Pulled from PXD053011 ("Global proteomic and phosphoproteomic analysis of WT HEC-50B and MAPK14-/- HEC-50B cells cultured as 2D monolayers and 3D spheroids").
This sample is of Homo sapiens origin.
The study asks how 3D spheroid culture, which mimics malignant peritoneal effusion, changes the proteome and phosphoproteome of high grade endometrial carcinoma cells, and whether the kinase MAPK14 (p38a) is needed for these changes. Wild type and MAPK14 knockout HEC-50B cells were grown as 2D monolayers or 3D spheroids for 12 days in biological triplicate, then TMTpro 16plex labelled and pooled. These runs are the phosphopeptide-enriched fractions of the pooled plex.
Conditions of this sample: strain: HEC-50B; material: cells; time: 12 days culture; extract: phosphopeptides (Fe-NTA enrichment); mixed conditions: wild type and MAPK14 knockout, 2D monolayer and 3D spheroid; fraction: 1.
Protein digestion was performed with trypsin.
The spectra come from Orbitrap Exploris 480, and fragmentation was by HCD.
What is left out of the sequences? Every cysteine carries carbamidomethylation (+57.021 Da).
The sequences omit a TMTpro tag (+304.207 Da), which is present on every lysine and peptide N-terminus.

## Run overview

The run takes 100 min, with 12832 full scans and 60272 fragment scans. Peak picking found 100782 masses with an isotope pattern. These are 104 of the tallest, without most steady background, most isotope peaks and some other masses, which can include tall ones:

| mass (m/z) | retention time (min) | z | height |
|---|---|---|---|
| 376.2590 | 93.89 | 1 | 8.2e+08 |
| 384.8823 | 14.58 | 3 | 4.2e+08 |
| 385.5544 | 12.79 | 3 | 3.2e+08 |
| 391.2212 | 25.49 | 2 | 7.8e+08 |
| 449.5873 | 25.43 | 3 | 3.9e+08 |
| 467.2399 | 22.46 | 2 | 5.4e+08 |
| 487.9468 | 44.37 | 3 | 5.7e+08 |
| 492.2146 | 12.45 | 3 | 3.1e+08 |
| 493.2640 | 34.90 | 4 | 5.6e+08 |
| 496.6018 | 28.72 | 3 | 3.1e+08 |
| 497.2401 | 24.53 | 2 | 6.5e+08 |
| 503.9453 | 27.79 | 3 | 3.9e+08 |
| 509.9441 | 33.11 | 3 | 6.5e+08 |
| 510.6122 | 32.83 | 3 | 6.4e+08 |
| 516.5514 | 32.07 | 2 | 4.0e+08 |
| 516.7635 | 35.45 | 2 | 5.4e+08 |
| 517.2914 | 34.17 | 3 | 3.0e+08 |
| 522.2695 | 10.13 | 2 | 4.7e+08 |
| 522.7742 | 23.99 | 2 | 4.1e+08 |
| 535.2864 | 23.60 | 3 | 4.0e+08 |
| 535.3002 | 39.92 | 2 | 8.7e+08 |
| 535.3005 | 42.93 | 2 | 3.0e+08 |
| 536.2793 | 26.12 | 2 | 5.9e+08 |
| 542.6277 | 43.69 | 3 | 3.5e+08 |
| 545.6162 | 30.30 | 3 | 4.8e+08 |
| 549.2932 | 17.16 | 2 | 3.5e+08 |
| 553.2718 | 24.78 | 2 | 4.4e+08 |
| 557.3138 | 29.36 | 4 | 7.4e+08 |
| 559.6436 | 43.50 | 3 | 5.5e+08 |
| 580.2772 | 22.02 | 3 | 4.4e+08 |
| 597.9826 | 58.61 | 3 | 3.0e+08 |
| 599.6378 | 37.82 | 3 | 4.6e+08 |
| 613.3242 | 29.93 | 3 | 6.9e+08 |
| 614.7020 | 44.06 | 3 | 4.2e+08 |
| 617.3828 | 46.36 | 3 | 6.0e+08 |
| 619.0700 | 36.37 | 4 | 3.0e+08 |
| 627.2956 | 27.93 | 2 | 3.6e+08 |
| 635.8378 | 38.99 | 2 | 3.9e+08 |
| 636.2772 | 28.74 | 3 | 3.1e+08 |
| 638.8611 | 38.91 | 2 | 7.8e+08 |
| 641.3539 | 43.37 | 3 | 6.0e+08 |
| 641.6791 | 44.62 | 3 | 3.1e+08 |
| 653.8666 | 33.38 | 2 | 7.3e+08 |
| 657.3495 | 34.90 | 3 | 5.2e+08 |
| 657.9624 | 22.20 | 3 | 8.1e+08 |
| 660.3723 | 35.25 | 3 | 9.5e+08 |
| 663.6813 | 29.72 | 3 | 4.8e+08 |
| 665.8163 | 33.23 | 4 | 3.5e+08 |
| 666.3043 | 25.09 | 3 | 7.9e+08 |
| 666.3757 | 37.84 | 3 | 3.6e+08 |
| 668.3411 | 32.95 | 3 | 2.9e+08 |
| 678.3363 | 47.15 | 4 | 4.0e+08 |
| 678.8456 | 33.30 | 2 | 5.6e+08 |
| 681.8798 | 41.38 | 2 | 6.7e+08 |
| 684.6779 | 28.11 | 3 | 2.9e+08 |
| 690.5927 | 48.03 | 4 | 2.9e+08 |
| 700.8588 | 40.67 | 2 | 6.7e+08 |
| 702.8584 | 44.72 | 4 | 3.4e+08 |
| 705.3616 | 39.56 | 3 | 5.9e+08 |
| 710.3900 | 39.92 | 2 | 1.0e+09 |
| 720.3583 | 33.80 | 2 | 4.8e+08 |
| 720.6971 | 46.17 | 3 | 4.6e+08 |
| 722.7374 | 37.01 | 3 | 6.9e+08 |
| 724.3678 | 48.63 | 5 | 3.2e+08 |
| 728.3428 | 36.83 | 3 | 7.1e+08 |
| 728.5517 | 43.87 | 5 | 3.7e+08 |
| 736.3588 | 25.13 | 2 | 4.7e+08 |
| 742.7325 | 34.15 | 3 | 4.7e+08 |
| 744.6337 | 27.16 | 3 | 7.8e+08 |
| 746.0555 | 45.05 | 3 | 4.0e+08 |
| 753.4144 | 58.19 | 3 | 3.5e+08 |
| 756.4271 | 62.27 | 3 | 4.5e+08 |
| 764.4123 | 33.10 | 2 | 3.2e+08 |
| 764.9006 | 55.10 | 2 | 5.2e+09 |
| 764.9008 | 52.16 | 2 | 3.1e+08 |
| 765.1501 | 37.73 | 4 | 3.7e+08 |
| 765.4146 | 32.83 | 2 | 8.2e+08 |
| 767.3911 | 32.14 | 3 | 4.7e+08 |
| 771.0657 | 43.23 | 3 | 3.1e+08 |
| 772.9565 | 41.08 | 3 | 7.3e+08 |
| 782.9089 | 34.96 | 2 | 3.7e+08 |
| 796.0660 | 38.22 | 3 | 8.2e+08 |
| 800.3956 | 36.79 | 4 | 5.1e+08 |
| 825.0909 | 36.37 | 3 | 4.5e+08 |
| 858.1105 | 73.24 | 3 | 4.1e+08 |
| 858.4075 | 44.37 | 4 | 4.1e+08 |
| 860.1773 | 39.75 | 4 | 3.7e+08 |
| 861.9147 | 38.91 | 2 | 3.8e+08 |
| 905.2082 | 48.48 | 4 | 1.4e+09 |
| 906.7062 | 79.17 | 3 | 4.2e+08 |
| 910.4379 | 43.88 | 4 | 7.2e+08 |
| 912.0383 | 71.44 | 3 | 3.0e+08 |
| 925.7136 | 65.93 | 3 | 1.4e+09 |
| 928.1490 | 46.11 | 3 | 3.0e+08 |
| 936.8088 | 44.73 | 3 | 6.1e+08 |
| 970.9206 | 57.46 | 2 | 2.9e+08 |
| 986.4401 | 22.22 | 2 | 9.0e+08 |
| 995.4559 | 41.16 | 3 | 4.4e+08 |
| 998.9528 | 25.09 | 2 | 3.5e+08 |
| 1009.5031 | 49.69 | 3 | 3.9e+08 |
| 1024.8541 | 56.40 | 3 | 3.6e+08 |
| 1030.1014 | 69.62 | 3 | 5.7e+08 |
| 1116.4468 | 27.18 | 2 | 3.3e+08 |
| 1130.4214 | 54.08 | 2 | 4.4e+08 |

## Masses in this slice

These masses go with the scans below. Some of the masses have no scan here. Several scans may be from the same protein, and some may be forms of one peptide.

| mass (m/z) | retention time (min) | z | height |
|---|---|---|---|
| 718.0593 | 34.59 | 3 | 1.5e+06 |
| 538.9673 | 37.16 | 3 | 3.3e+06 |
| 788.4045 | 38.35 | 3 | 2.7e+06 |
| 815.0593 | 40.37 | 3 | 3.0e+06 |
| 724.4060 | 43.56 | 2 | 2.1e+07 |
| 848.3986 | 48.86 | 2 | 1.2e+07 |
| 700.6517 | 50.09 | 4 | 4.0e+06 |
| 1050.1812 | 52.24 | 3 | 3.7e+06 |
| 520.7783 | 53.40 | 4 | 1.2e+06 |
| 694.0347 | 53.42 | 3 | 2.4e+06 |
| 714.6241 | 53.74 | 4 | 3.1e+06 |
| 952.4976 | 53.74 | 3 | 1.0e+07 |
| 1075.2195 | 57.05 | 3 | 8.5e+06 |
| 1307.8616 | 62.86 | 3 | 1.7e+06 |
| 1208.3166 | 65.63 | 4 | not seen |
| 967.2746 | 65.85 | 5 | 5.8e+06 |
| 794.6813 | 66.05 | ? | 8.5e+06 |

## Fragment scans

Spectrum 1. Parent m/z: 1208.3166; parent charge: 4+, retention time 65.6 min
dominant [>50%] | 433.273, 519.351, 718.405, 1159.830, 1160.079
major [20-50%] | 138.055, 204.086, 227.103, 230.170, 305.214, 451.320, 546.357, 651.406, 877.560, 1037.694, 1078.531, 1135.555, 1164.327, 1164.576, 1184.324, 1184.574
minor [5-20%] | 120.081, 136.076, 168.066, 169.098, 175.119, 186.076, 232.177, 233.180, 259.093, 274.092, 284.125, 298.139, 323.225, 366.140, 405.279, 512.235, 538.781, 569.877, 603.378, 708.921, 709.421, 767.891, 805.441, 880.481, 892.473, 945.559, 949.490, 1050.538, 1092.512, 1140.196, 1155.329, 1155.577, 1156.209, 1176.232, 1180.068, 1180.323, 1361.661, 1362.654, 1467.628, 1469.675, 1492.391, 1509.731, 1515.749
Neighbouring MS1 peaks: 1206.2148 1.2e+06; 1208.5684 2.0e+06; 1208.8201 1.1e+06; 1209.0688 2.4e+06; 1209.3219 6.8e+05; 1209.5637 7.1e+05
Possible peptides:
1. QLGDSSGEGPEFVEEEEEVALRS[Phospho]DS[Phospho]EGSDYTPGKK - 40%
2. QLGDSSGEGPEFVEEEEEVALRSDS[Phospho]EGS[Phospho]DYTPGKK - 30%
3. QLGDSSGEGPEFVEEEEEVALRS[Phospho]DSEGS[Phospho]DYTPGKK - 20%
The site of the modification is ambiguous.
Source protein: Chromodomain-helicase-DNA-binding protein 4 (CHD4, Q14839)
Peaks accounted for (first sequence):
451.320: y(1)
1037.694: y(4)
519.351: y(4)(2+)
569.877: y(5)(2+)
651.406: y(6)(2+)
708.921: y(7)(2+)
433.273: b(1)
546.357: b(2)
603.378: b(3)
718.405: b(4)
805.441: b(5)
892.473: b(6)
949.490: b(7)
1078.531: b(8)
1135.555: b(9)
1361.661: b(11)
1155.577: y(15)-98(2+)
405.279: a(1)
1050.538: a(8)
227.103: int(PE)
259.093: int(EE)
284.125: int(EGP)
120.081: Imm-F
136.076: Imm-Y
305.214: cleaved tag
709.421: y(7)(2+) M+1
1362.654: b(11) M+1

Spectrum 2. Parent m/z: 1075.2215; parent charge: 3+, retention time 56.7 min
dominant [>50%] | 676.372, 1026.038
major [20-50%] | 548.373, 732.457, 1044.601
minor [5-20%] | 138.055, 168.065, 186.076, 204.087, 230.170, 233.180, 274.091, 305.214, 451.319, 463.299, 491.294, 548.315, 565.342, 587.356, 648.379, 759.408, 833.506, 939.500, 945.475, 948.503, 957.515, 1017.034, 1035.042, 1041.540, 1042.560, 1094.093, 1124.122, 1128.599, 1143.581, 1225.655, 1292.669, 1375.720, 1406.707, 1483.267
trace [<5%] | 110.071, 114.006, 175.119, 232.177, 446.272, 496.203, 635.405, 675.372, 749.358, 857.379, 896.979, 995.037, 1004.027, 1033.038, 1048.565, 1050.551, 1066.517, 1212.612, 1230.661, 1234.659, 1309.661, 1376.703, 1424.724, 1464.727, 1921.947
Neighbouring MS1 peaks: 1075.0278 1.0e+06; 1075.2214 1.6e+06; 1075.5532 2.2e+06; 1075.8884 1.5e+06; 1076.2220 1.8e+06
Possible peptides:
1. WGQPPS[Phospho]PTPVPRPPDADPNTPSPK - 70%
2. WGQPPSPT[Phospho]PVPRPPDADPNTPSPK - 25%
The site of the modification is ambiguous.
Source protein: Chromodomain-helicase-DNA-binding protein 4 (CHD4, Q14839)
Peaks accounted for (first sequence):
451.319: y(1)
548.373: y(2)
635.405: y(3)
732.457: y(4)
833.506: y(5)
1044.601: y(7)
1230.661: y(9)
896.979: y(14)(2+)
995.037: y(16)(2+)
1094.093: y(18)(2+)
491.294: b(1)
548.315: b(2)
676.372: b(3)
1424.724: y(11)-18
1128.599: y(19)-98(2+)
1225.655: y(21)-98(2+)
939.500: b(6)-98
1234.659: b(9)-98
948.503: b(15)-98(2+)
1041.540: b(17)-98(2+)
463.299: a(1)
648.379: a(3)
1042.560: parent-98(3+)
496.203: int(PPDAD)
305.214: cleaved tag

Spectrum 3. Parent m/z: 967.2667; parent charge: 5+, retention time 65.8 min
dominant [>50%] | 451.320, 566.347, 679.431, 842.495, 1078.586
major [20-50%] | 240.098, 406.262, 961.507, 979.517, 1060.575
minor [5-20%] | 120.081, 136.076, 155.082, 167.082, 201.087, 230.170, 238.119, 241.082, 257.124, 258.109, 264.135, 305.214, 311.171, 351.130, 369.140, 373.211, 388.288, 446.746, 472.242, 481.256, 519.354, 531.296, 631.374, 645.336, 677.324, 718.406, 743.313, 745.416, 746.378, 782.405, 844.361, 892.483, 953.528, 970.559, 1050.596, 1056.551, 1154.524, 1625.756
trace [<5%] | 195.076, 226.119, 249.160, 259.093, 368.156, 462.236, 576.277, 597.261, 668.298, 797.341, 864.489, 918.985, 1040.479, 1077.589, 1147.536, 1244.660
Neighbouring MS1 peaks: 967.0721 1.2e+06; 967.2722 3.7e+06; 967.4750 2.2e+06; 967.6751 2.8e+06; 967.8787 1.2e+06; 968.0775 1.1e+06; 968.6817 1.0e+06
Possible peptides: no confident match

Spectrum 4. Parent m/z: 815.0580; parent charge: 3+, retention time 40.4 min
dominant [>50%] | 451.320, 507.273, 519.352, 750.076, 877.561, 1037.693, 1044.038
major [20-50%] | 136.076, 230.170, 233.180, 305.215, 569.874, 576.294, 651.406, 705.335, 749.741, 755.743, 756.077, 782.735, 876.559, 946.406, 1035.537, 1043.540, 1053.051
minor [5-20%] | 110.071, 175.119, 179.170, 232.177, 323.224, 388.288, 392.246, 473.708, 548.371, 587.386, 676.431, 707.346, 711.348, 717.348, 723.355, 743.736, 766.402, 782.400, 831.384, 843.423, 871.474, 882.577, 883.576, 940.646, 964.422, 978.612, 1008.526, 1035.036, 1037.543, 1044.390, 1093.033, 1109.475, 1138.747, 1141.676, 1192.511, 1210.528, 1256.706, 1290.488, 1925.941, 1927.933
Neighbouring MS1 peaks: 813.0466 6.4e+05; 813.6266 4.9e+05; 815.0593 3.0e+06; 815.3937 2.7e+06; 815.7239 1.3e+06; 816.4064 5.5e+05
Possible peptides:
1. SDS[Phospho]EGS[Phospho]DYTPGKK - 95%
Source protein: Chromodomain-helicase-DNA-binding protein 4 (CHD4, Q14839)
Peaks accounted for:
451.320: y(1)
940.646: y(3)
1037.693: y(4)
519.352: y(4)(2+)
1138.747: y(5)
569.874: y(5)(2+)
651.406: y(6)(2+)
392.246: b(1)
507.273: b(2)
576.294: b(3)-98
705.335: b(4)-98
1044.390: b(7)-98
782.400: parent-98(3+)
587.386: int(PGK)
136.076: Imm-Y
305.215: cleaved tag
782.735: parent-98(3+) M+1

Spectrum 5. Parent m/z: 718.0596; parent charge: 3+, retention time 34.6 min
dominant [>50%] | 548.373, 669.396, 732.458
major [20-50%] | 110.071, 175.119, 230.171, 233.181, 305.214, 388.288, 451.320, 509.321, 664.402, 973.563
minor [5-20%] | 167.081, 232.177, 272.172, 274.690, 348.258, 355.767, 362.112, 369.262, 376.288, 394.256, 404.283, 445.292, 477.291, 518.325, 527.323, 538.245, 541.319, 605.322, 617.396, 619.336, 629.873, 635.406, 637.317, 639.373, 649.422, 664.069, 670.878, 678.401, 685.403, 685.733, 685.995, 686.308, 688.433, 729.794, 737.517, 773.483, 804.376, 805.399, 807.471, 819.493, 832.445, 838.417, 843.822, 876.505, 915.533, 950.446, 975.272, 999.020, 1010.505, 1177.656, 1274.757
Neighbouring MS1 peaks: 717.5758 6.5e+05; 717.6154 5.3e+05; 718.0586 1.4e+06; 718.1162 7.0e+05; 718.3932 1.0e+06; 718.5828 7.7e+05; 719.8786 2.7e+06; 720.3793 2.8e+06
Possible peptides:
1. KM[Oxidation]S[Phospho]QPGSPSPK - 99%
Source protein: Chromodomain-helicase-DNA-binding protein 4 (CHD4, Q14839)
Peaks accounted for:
451.320: y(1)
548.373: y(2)
274.690: y(2)(2+)
635.406: y(3)
732.458: y(4)
819.493: y(5)
876.505: y(6)
973.563: y(7)
737.517: b(1)
369.262: b(1)(2+)
617.396: y(3)-18
477.291: b(3)-98(2+)
541.319: b(4)-98(2+)
685.403: parent-98(3+)
305.214: cleaved tag
685.733: parent-98(3+) M+1

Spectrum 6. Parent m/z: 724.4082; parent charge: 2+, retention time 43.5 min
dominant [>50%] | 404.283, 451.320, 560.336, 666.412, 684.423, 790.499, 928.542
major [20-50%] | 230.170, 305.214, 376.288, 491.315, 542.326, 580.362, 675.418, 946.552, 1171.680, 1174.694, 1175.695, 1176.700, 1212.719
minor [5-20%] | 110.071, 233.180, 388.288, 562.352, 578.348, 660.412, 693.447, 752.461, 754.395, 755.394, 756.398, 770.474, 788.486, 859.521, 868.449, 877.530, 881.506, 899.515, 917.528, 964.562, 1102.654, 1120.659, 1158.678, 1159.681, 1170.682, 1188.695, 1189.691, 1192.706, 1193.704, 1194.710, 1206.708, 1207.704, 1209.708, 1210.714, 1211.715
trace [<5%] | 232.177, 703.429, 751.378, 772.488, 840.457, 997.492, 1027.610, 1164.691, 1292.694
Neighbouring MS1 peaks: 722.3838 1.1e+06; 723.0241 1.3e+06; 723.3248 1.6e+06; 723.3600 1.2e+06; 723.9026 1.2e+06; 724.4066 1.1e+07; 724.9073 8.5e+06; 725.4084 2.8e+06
Possible peptides:
1. VSS[Phospho]PIEK - 98%
Source protein: Serine/threonine-protein phosphatase 2A regulatory subunit B'' subunit alpha (PPP2R3A, Q06190)
Peaks accounted for:
451.320: y(1)
580.362: y(2)
693.447: y(3)
790.499: y(4)
404.283: b(1)
491.315: b(2)
868.449: b(5)
997.492: b(6)
562.352: y(2)-18
772.488: y(4)-18
859.521: y(5)-98
946.552: y(6)-98
560.336: b(3)-98
770.474: b(5)-98
899.515: b(6)-98
376.288: a(1)
840.457: a(5)
675.418: parent-98(2+)
305.214: cleaved tag

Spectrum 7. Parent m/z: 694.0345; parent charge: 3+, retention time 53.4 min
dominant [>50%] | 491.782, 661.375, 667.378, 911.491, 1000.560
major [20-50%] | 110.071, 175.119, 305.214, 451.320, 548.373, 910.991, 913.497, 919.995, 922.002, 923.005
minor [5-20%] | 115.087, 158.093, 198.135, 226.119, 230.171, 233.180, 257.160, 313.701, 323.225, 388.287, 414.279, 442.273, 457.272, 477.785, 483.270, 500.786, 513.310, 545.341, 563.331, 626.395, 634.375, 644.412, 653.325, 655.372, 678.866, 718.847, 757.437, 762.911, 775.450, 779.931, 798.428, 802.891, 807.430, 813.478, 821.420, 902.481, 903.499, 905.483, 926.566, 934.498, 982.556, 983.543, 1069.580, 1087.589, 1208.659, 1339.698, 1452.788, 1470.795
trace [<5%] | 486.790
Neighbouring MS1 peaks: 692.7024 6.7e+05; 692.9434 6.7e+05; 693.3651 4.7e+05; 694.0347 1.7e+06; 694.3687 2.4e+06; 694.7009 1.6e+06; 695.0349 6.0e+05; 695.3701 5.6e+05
Possible peptides:
1. HAIMRS[Phospho]PQMVSAIVR - 99%
Source protein: Catenin beta-1 (CTNNB1, P35222)
Peaks accounted for:
175.119: y(1)
545.341: y(5)
644.412: y(6)
775.450: y(7)
1000.560: y(9)
500.786: y(9)(2+)
442.273: b(1)
513.310: b(2)
257.160: b(2)(2+)
626.395: b(3)
313.701: b(3)(2+)
757.437: b(4)
457.272: b(5)(2+)
653.325: b(8)(2+)
718.847: b(9)(2+)
158.093: y(1)-17
983.543: y(9)-17
1069.580: y(10)-98
678.866: y(12)-98(2+)
982.556: b(6)-98
491.782: b(6)-98(2+)
762.911: b(11)-98(2+)
802.891: b(11)-18(2+)
798.428: b(12)-98(2+)
414.279: a(1)
661.375: parent-98(3+)
226.119: int(PQ)
110.071: Imm-H
305.214: cleaved tag

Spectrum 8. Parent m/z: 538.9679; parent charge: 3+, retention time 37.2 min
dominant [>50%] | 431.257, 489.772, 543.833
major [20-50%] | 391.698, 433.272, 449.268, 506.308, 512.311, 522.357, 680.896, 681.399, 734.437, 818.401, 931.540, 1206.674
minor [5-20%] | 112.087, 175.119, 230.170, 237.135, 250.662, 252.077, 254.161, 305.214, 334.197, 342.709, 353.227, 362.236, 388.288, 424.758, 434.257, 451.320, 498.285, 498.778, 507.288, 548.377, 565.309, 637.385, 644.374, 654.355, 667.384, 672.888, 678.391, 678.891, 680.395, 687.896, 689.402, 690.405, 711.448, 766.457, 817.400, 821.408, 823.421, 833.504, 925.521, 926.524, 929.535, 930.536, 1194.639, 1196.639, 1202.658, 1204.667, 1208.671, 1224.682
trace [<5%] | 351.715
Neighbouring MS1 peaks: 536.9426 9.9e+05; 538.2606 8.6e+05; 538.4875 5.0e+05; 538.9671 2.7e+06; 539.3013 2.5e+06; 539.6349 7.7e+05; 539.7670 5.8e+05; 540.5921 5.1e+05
Possible peptides:
1. GS[Phospho]PRVPDAK - 99%
Source protein: Chromodomain-helicase-DNA-binding protein 4 (CHD4, Q14839)
Peaks accounted for:
451.320: y(1)
522.357: y(2)
637.385: y(3)
734.437: y(4)
833.504: y(5)
543.833: y(7)(2+)
362.236: b(1)
391.698: b(4)(2+)
431.257: b(2)-98
342.709: b(4)-98(2+)
498.285: b(7)-98(2+)
506.308: parent-98(3+)
353.227: int(PRV)
565.309: int(PRVPD)
112.087: Imm-R-17
305.214: cleaved tag

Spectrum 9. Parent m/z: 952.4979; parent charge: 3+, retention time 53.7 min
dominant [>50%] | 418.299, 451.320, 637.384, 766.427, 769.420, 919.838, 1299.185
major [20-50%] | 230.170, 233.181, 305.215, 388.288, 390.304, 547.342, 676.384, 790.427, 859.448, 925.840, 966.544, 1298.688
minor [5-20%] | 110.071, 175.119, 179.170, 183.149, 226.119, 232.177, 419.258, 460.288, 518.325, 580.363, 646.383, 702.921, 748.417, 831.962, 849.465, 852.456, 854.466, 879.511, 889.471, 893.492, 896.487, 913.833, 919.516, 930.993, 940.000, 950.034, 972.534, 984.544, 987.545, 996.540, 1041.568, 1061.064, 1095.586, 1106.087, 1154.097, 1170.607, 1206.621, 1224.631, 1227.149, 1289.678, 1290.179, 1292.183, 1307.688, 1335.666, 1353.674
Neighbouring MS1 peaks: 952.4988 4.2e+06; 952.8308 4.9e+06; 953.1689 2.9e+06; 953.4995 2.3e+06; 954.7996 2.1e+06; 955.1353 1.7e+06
Possible peptides:
1. IEENS[Phospho]LKEEESIEGEK - 99%
Source protein: Chromodomain-helicase-DNA-binding protein 4 (CHD4, Q14839)
Peaks accounted for:
451.320: y(1)
580.363: y(2)
637.384: y(3)
766.427: y(4)
879.511: y(5)
966.544: y(6)
1095.586: y(7)
1224.631: y(8)
1353.674: y(9)
893.492: y(10)(2+)
950.034: y(11)(2+)
418.299: b(1)
547.342: b(2)
676.384: b(3)
790.427: b(4)
748.417: y(4)-18
1206.621: y(8)-18
1335.666: y(9)-18
984.544: y(12)-98(2+)
1041.568: y(13)-98(2+)
1106.087: y(14)-98(2+)
1170.607: y(15)-98(2+)
859.448: b(5)-98
972.534: b(6)-98
702.921: b(7)-98(2+)
831.962: b(9)-98(2+)
896.487: b(10)-98(2+)
940.000: b(11)-98(2+)
996.540: b(12)-98(2+)
1061.064: b(13)-98(2+)
1154.097: b(15)-98(2+)
390.304: a(1)
919.838: parent-98(3+)
305.215: cleaved tag

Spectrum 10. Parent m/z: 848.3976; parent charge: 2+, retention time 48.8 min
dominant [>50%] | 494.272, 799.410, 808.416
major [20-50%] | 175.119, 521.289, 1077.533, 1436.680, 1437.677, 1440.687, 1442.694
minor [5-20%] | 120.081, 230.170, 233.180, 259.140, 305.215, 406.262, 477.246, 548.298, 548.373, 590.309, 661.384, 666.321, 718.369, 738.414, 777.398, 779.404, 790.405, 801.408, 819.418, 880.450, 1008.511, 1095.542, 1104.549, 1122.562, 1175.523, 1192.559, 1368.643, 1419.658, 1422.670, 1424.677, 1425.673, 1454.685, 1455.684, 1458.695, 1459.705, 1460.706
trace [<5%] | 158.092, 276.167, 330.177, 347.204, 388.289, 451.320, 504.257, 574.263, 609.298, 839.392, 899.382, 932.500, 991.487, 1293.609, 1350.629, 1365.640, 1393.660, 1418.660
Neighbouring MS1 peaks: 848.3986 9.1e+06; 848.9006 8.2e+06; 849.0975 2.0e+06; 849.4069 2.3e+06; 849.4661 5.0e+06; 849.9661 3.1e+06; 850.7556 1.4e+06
Possible peptides:
1. TDS[Phospho]QTIGDFATR - 99%
Source protein: Isoform 2 of GRB2-associated-binding protein 1 (GAB1, Q13480-2)
Peaks accounted for:
175.119: y(1)
276.167: y(2)
347.204: y(3)
494.272: y(4)
609.298: y(5)
666.321: y(6)
779.404: y(7)
880.450: y(8)
1008.511: y(9)
406.262: b(1)
521.289: b(2)
158.092: y(1)-17
259.140: y(2)-17
330.177: y(3)-17
477.246: y(4)-17
991.487: y(9)-17
1077.533: y(10)-98
1192.559: y(11)-98
590.309: b(3)-98
718.369: b(4)-98
819.418: b(5)-98
899.382: b(5)-18
932.500: b(6)-98
1104.549: b(8)-98
799.410: parent-98(2+)
839.392: parent-18(2+)
120.081: Imm-F
305.215: cleaved tag

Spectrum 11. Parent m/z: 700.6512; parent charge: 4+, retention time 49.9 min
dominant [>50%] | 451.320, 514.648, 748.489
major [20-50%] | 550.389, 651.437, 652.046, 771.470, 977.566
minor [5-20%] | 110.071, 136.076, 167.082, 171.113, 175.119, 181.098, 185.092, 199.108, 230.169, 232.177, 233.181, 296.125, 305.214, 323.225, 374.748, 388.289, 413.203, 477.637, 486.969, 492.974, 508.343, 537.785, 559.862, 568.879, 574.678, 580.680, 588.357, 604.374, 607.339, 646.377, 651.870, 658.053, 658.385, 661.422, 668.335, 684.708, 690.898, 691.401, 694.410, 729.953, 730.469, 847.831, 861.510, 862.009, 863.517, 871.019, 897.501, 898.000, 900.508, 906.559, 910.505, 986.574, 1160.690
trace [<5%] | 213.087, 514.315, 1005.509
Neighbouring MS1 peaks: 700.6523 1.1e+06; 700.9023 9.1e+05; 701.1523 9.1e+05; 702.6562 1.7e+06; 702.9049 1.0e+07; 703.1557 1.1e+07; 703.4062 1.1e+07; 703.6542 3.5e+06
Possible peptides:
1. KLERPPET[Phospho]PTVDPTVK - 90%
Source protein: Chromodomain-helicase-DNA-binding protein 4 (CHD4, Q14839)
Peaks accounted for:
451.320: y(1)
550.389: y(2)
651.437: y(3)
748.489: y(4)
374.748: y(4)(2+)
863.517: y(5)
1160.690: y(8)
729.953: b(7)(2+)
486.969: b(7)(3+)
684.708: b(12)(3+)
559.862: b(4)-17(2+)
771.470: b(8)-98(2+)
910.505: b(10)-18(2+)
977.566: b(12)-98(2+)
171.113: int(PT-28)
181.098: int(PT-18)
185.092: int(DP-28)
199.108: int(PT)
213.087: int(DP)
413.203: int(PTVD)
305.214: cleaved tag

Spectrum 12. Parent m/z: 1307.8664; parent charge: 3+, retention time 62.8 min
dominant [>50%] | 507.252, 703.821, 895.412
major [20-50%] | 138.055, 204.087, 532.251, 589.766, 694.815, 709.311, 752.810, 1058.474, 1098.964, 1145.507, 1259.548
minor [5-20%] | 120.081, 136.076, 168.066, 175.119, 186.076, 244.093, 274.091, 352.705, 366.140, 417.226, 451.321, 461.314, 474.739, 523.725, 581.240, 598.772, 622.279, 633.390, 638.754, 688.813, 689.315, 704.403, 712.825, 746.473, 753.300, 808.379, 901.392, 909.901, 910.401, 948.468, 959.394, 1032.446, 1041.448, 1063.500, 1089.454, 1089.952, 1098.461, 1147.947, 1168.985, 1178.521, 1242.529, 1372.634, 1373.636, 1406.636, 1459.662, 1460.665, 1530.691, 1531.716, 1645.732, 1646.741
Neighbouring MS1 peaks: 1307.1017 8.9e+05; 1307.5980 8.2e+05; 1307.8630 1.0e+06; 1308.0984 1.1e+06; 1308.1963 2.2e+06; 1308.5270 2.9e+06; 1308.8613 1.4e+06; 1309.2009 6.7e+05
Possible peptides:
1. RSSS[Phospho]EDDDLDVES[Phospho]DFDDASINSYSVSDGSTSR - 50%
2. RSS[Phospho]SEDDDLDVES[Phospho]DFDDASINSYSVSDGSTSR - 25%
3. RS[Phospho]SSEDDDLDVES[Phospho]DFDDASINSYSVSDGSTSR - 20%
The site of the modification is ambiguous.
Source protein: Chromodomain-helicase-DNA-binding protein 4 (CHD4, Q14839)
Peaks accounted for (first sequence):
175.119: y(1)
507.252: y(5)
622.279: y(6)
709.311: y(7)
808.379: y(8)
895.412: y(9)
1058.474: y(10)
1145.507: y(11)
1259.548: y(12)
1372.634: y(13)
1459.662: y(14)
1530.691: y(15)
1645.732: y(16)
461.314: b(1)
523.725: b(6)(2+)
581.240: b(7)(2+)
638.754: b(8)(2+)
752.810: b(10)(2+)
1041.448: y(10)-17
1242.529: y(12)-17
704.403: b(4)-98
352.705: b(4)-98(2+)
417.226: b(5)-98(2+)
948.468: b(6)-98
474.739: b(6)-98(2+)
1063.500: b(7)-98
532.251: b(7)-98(2+)
1178.521: b(8)-98
589.766: b(8)-98(2+)
1406.636: b(10)-98
703.821: b(10)-98(2+)
120.081: Imm-F
136.076: Imm-Y
1373.636: y(13) M+1
1460.665: y(14) M+1
1646.741: y(16) M+1

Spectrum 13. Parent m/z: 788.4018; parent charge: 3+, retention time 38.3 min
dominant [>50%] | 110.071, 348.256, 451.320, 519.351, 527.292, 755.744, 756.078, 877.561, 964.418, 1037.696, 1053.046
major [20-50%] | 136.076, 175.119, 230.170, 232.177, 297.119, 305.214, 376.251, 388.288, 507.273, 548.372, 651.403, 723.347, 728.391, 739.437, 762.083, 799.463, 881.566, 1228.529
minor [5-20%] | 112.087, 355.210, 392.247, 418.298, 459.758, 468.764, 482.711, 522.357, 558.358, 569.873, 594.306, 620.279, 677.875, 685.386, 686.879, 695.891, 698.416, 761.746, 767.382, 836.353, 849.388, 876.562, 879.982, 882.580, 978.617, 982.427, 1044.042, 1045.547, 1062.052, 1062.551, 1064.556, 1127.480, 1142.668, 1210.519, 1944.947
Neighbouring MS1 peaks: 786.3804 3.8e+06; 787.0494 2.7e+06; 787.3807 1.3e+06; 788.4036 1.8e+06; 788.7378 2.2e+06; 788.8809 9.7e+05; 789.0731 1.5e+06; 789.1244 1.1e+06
Against scan 4, the neutral mass is about 79.97 Da lighter. Shared peaks include that scan's b(1), b(2), y(1), y(4), y(4)(2+), y(5)(2+) and y(6)(2+).
Possible peptides:
1. SDSEGS[Phospho]DYTPGKK - 99%
Source protein: Chromodomain-helicase-DNA-binding protein 4 (CHD4, Q14839)
Peaks accounted for:
451.320: y(1)
1037.696: y(4)
519.351: y(4)(2+)
569.873: y(5)(2+)
651.403: y(6)(2+)
392.247: b(1)
507.273: b(2)
594.306: b(3)
723.347: b(4)
879.982: y(11)-98(2+)
849.388: b(6)-98
964.418: b(7)-98
1127.480: b(8)-98
1228.529: b(9)-98
755.744: parent-98(3+)
136.076: Imm-Y
305.214: cleaved tag
756.078: parent-98(3+) M+1

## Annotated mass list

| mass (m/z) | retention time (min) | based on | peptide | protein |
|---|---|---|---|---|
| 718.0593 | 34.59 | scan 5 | KM[Oxidation]S[Phospho]QPGSPSPK | CHD4 |
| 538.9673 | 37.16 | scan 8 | GS[Phospho]PRVPDAK | CHD4 |
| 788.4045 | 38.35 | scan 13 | SDSEGS[Phospho]DYTPGKK | CHD4 |
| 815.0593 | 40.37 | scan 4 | SDS[Phospho]EGS[Phospho]DYTPGKK | CHD4 |
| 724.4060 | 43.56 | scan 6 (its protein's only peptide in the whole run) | VSS[Phospho]PIEK | PPP2R3A (rests on one peptide) |
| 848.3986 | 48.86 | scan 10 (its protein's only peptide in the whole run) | TDS[Phospho]QTIGDFATR | GAB1 (rests on one peptide) |
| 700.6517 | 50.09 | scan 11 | KLERPPET[Phospho]PTVDPTVK | CHD4 |
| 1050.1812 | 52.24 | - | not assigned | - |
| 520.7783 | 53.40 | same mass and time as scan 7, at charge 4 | HAIMRS[Phospho]PQMVSAIVR | CTNNB1 |
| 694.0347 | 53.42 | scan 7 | HAIMRS[Phospho]PQMVSAIVR | CTNNB1 |
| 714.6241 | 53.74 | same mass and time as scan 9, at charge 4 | IEENS[Phospho]LKEEESIEGEK | CHD4 |
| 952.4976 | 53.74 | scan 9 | IEENS[Phospho]LKEEESIEGEK | CHD4 |
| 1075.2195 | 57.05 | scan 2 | WGQPPS[Phospho]PTPVPRPPDADPNTPSPK (site uncertain) | CHD4 |
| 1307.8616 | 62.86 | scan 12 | RSSS[Phospho]EDDDLDVES[Phospho]DFDDASINSYSVSDGSTSR (site uncertain) | CHD4 |
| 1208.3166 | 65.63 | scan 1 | QLGDSSGEGPEFVEEEEEVALRS[Phospho]DS[Phospho]EGSDYTPGKK (site uncertain) | CHD4 |
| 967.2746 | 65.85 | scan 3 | not assigned | - |
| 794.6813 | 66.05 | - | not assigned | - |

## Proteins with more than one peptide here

- Scans 1, 2, 4, 5, 8, 9, 11, 12 and 13: 8 peptides of Chromodomain-helicase-DNA-binding protein 4 (CHD4, Q14839). These scans cover residues 81-115, 276-284, 307-338, 510-533, 696-711, 1529-1539 and 1566-1581 of its 1912 residues.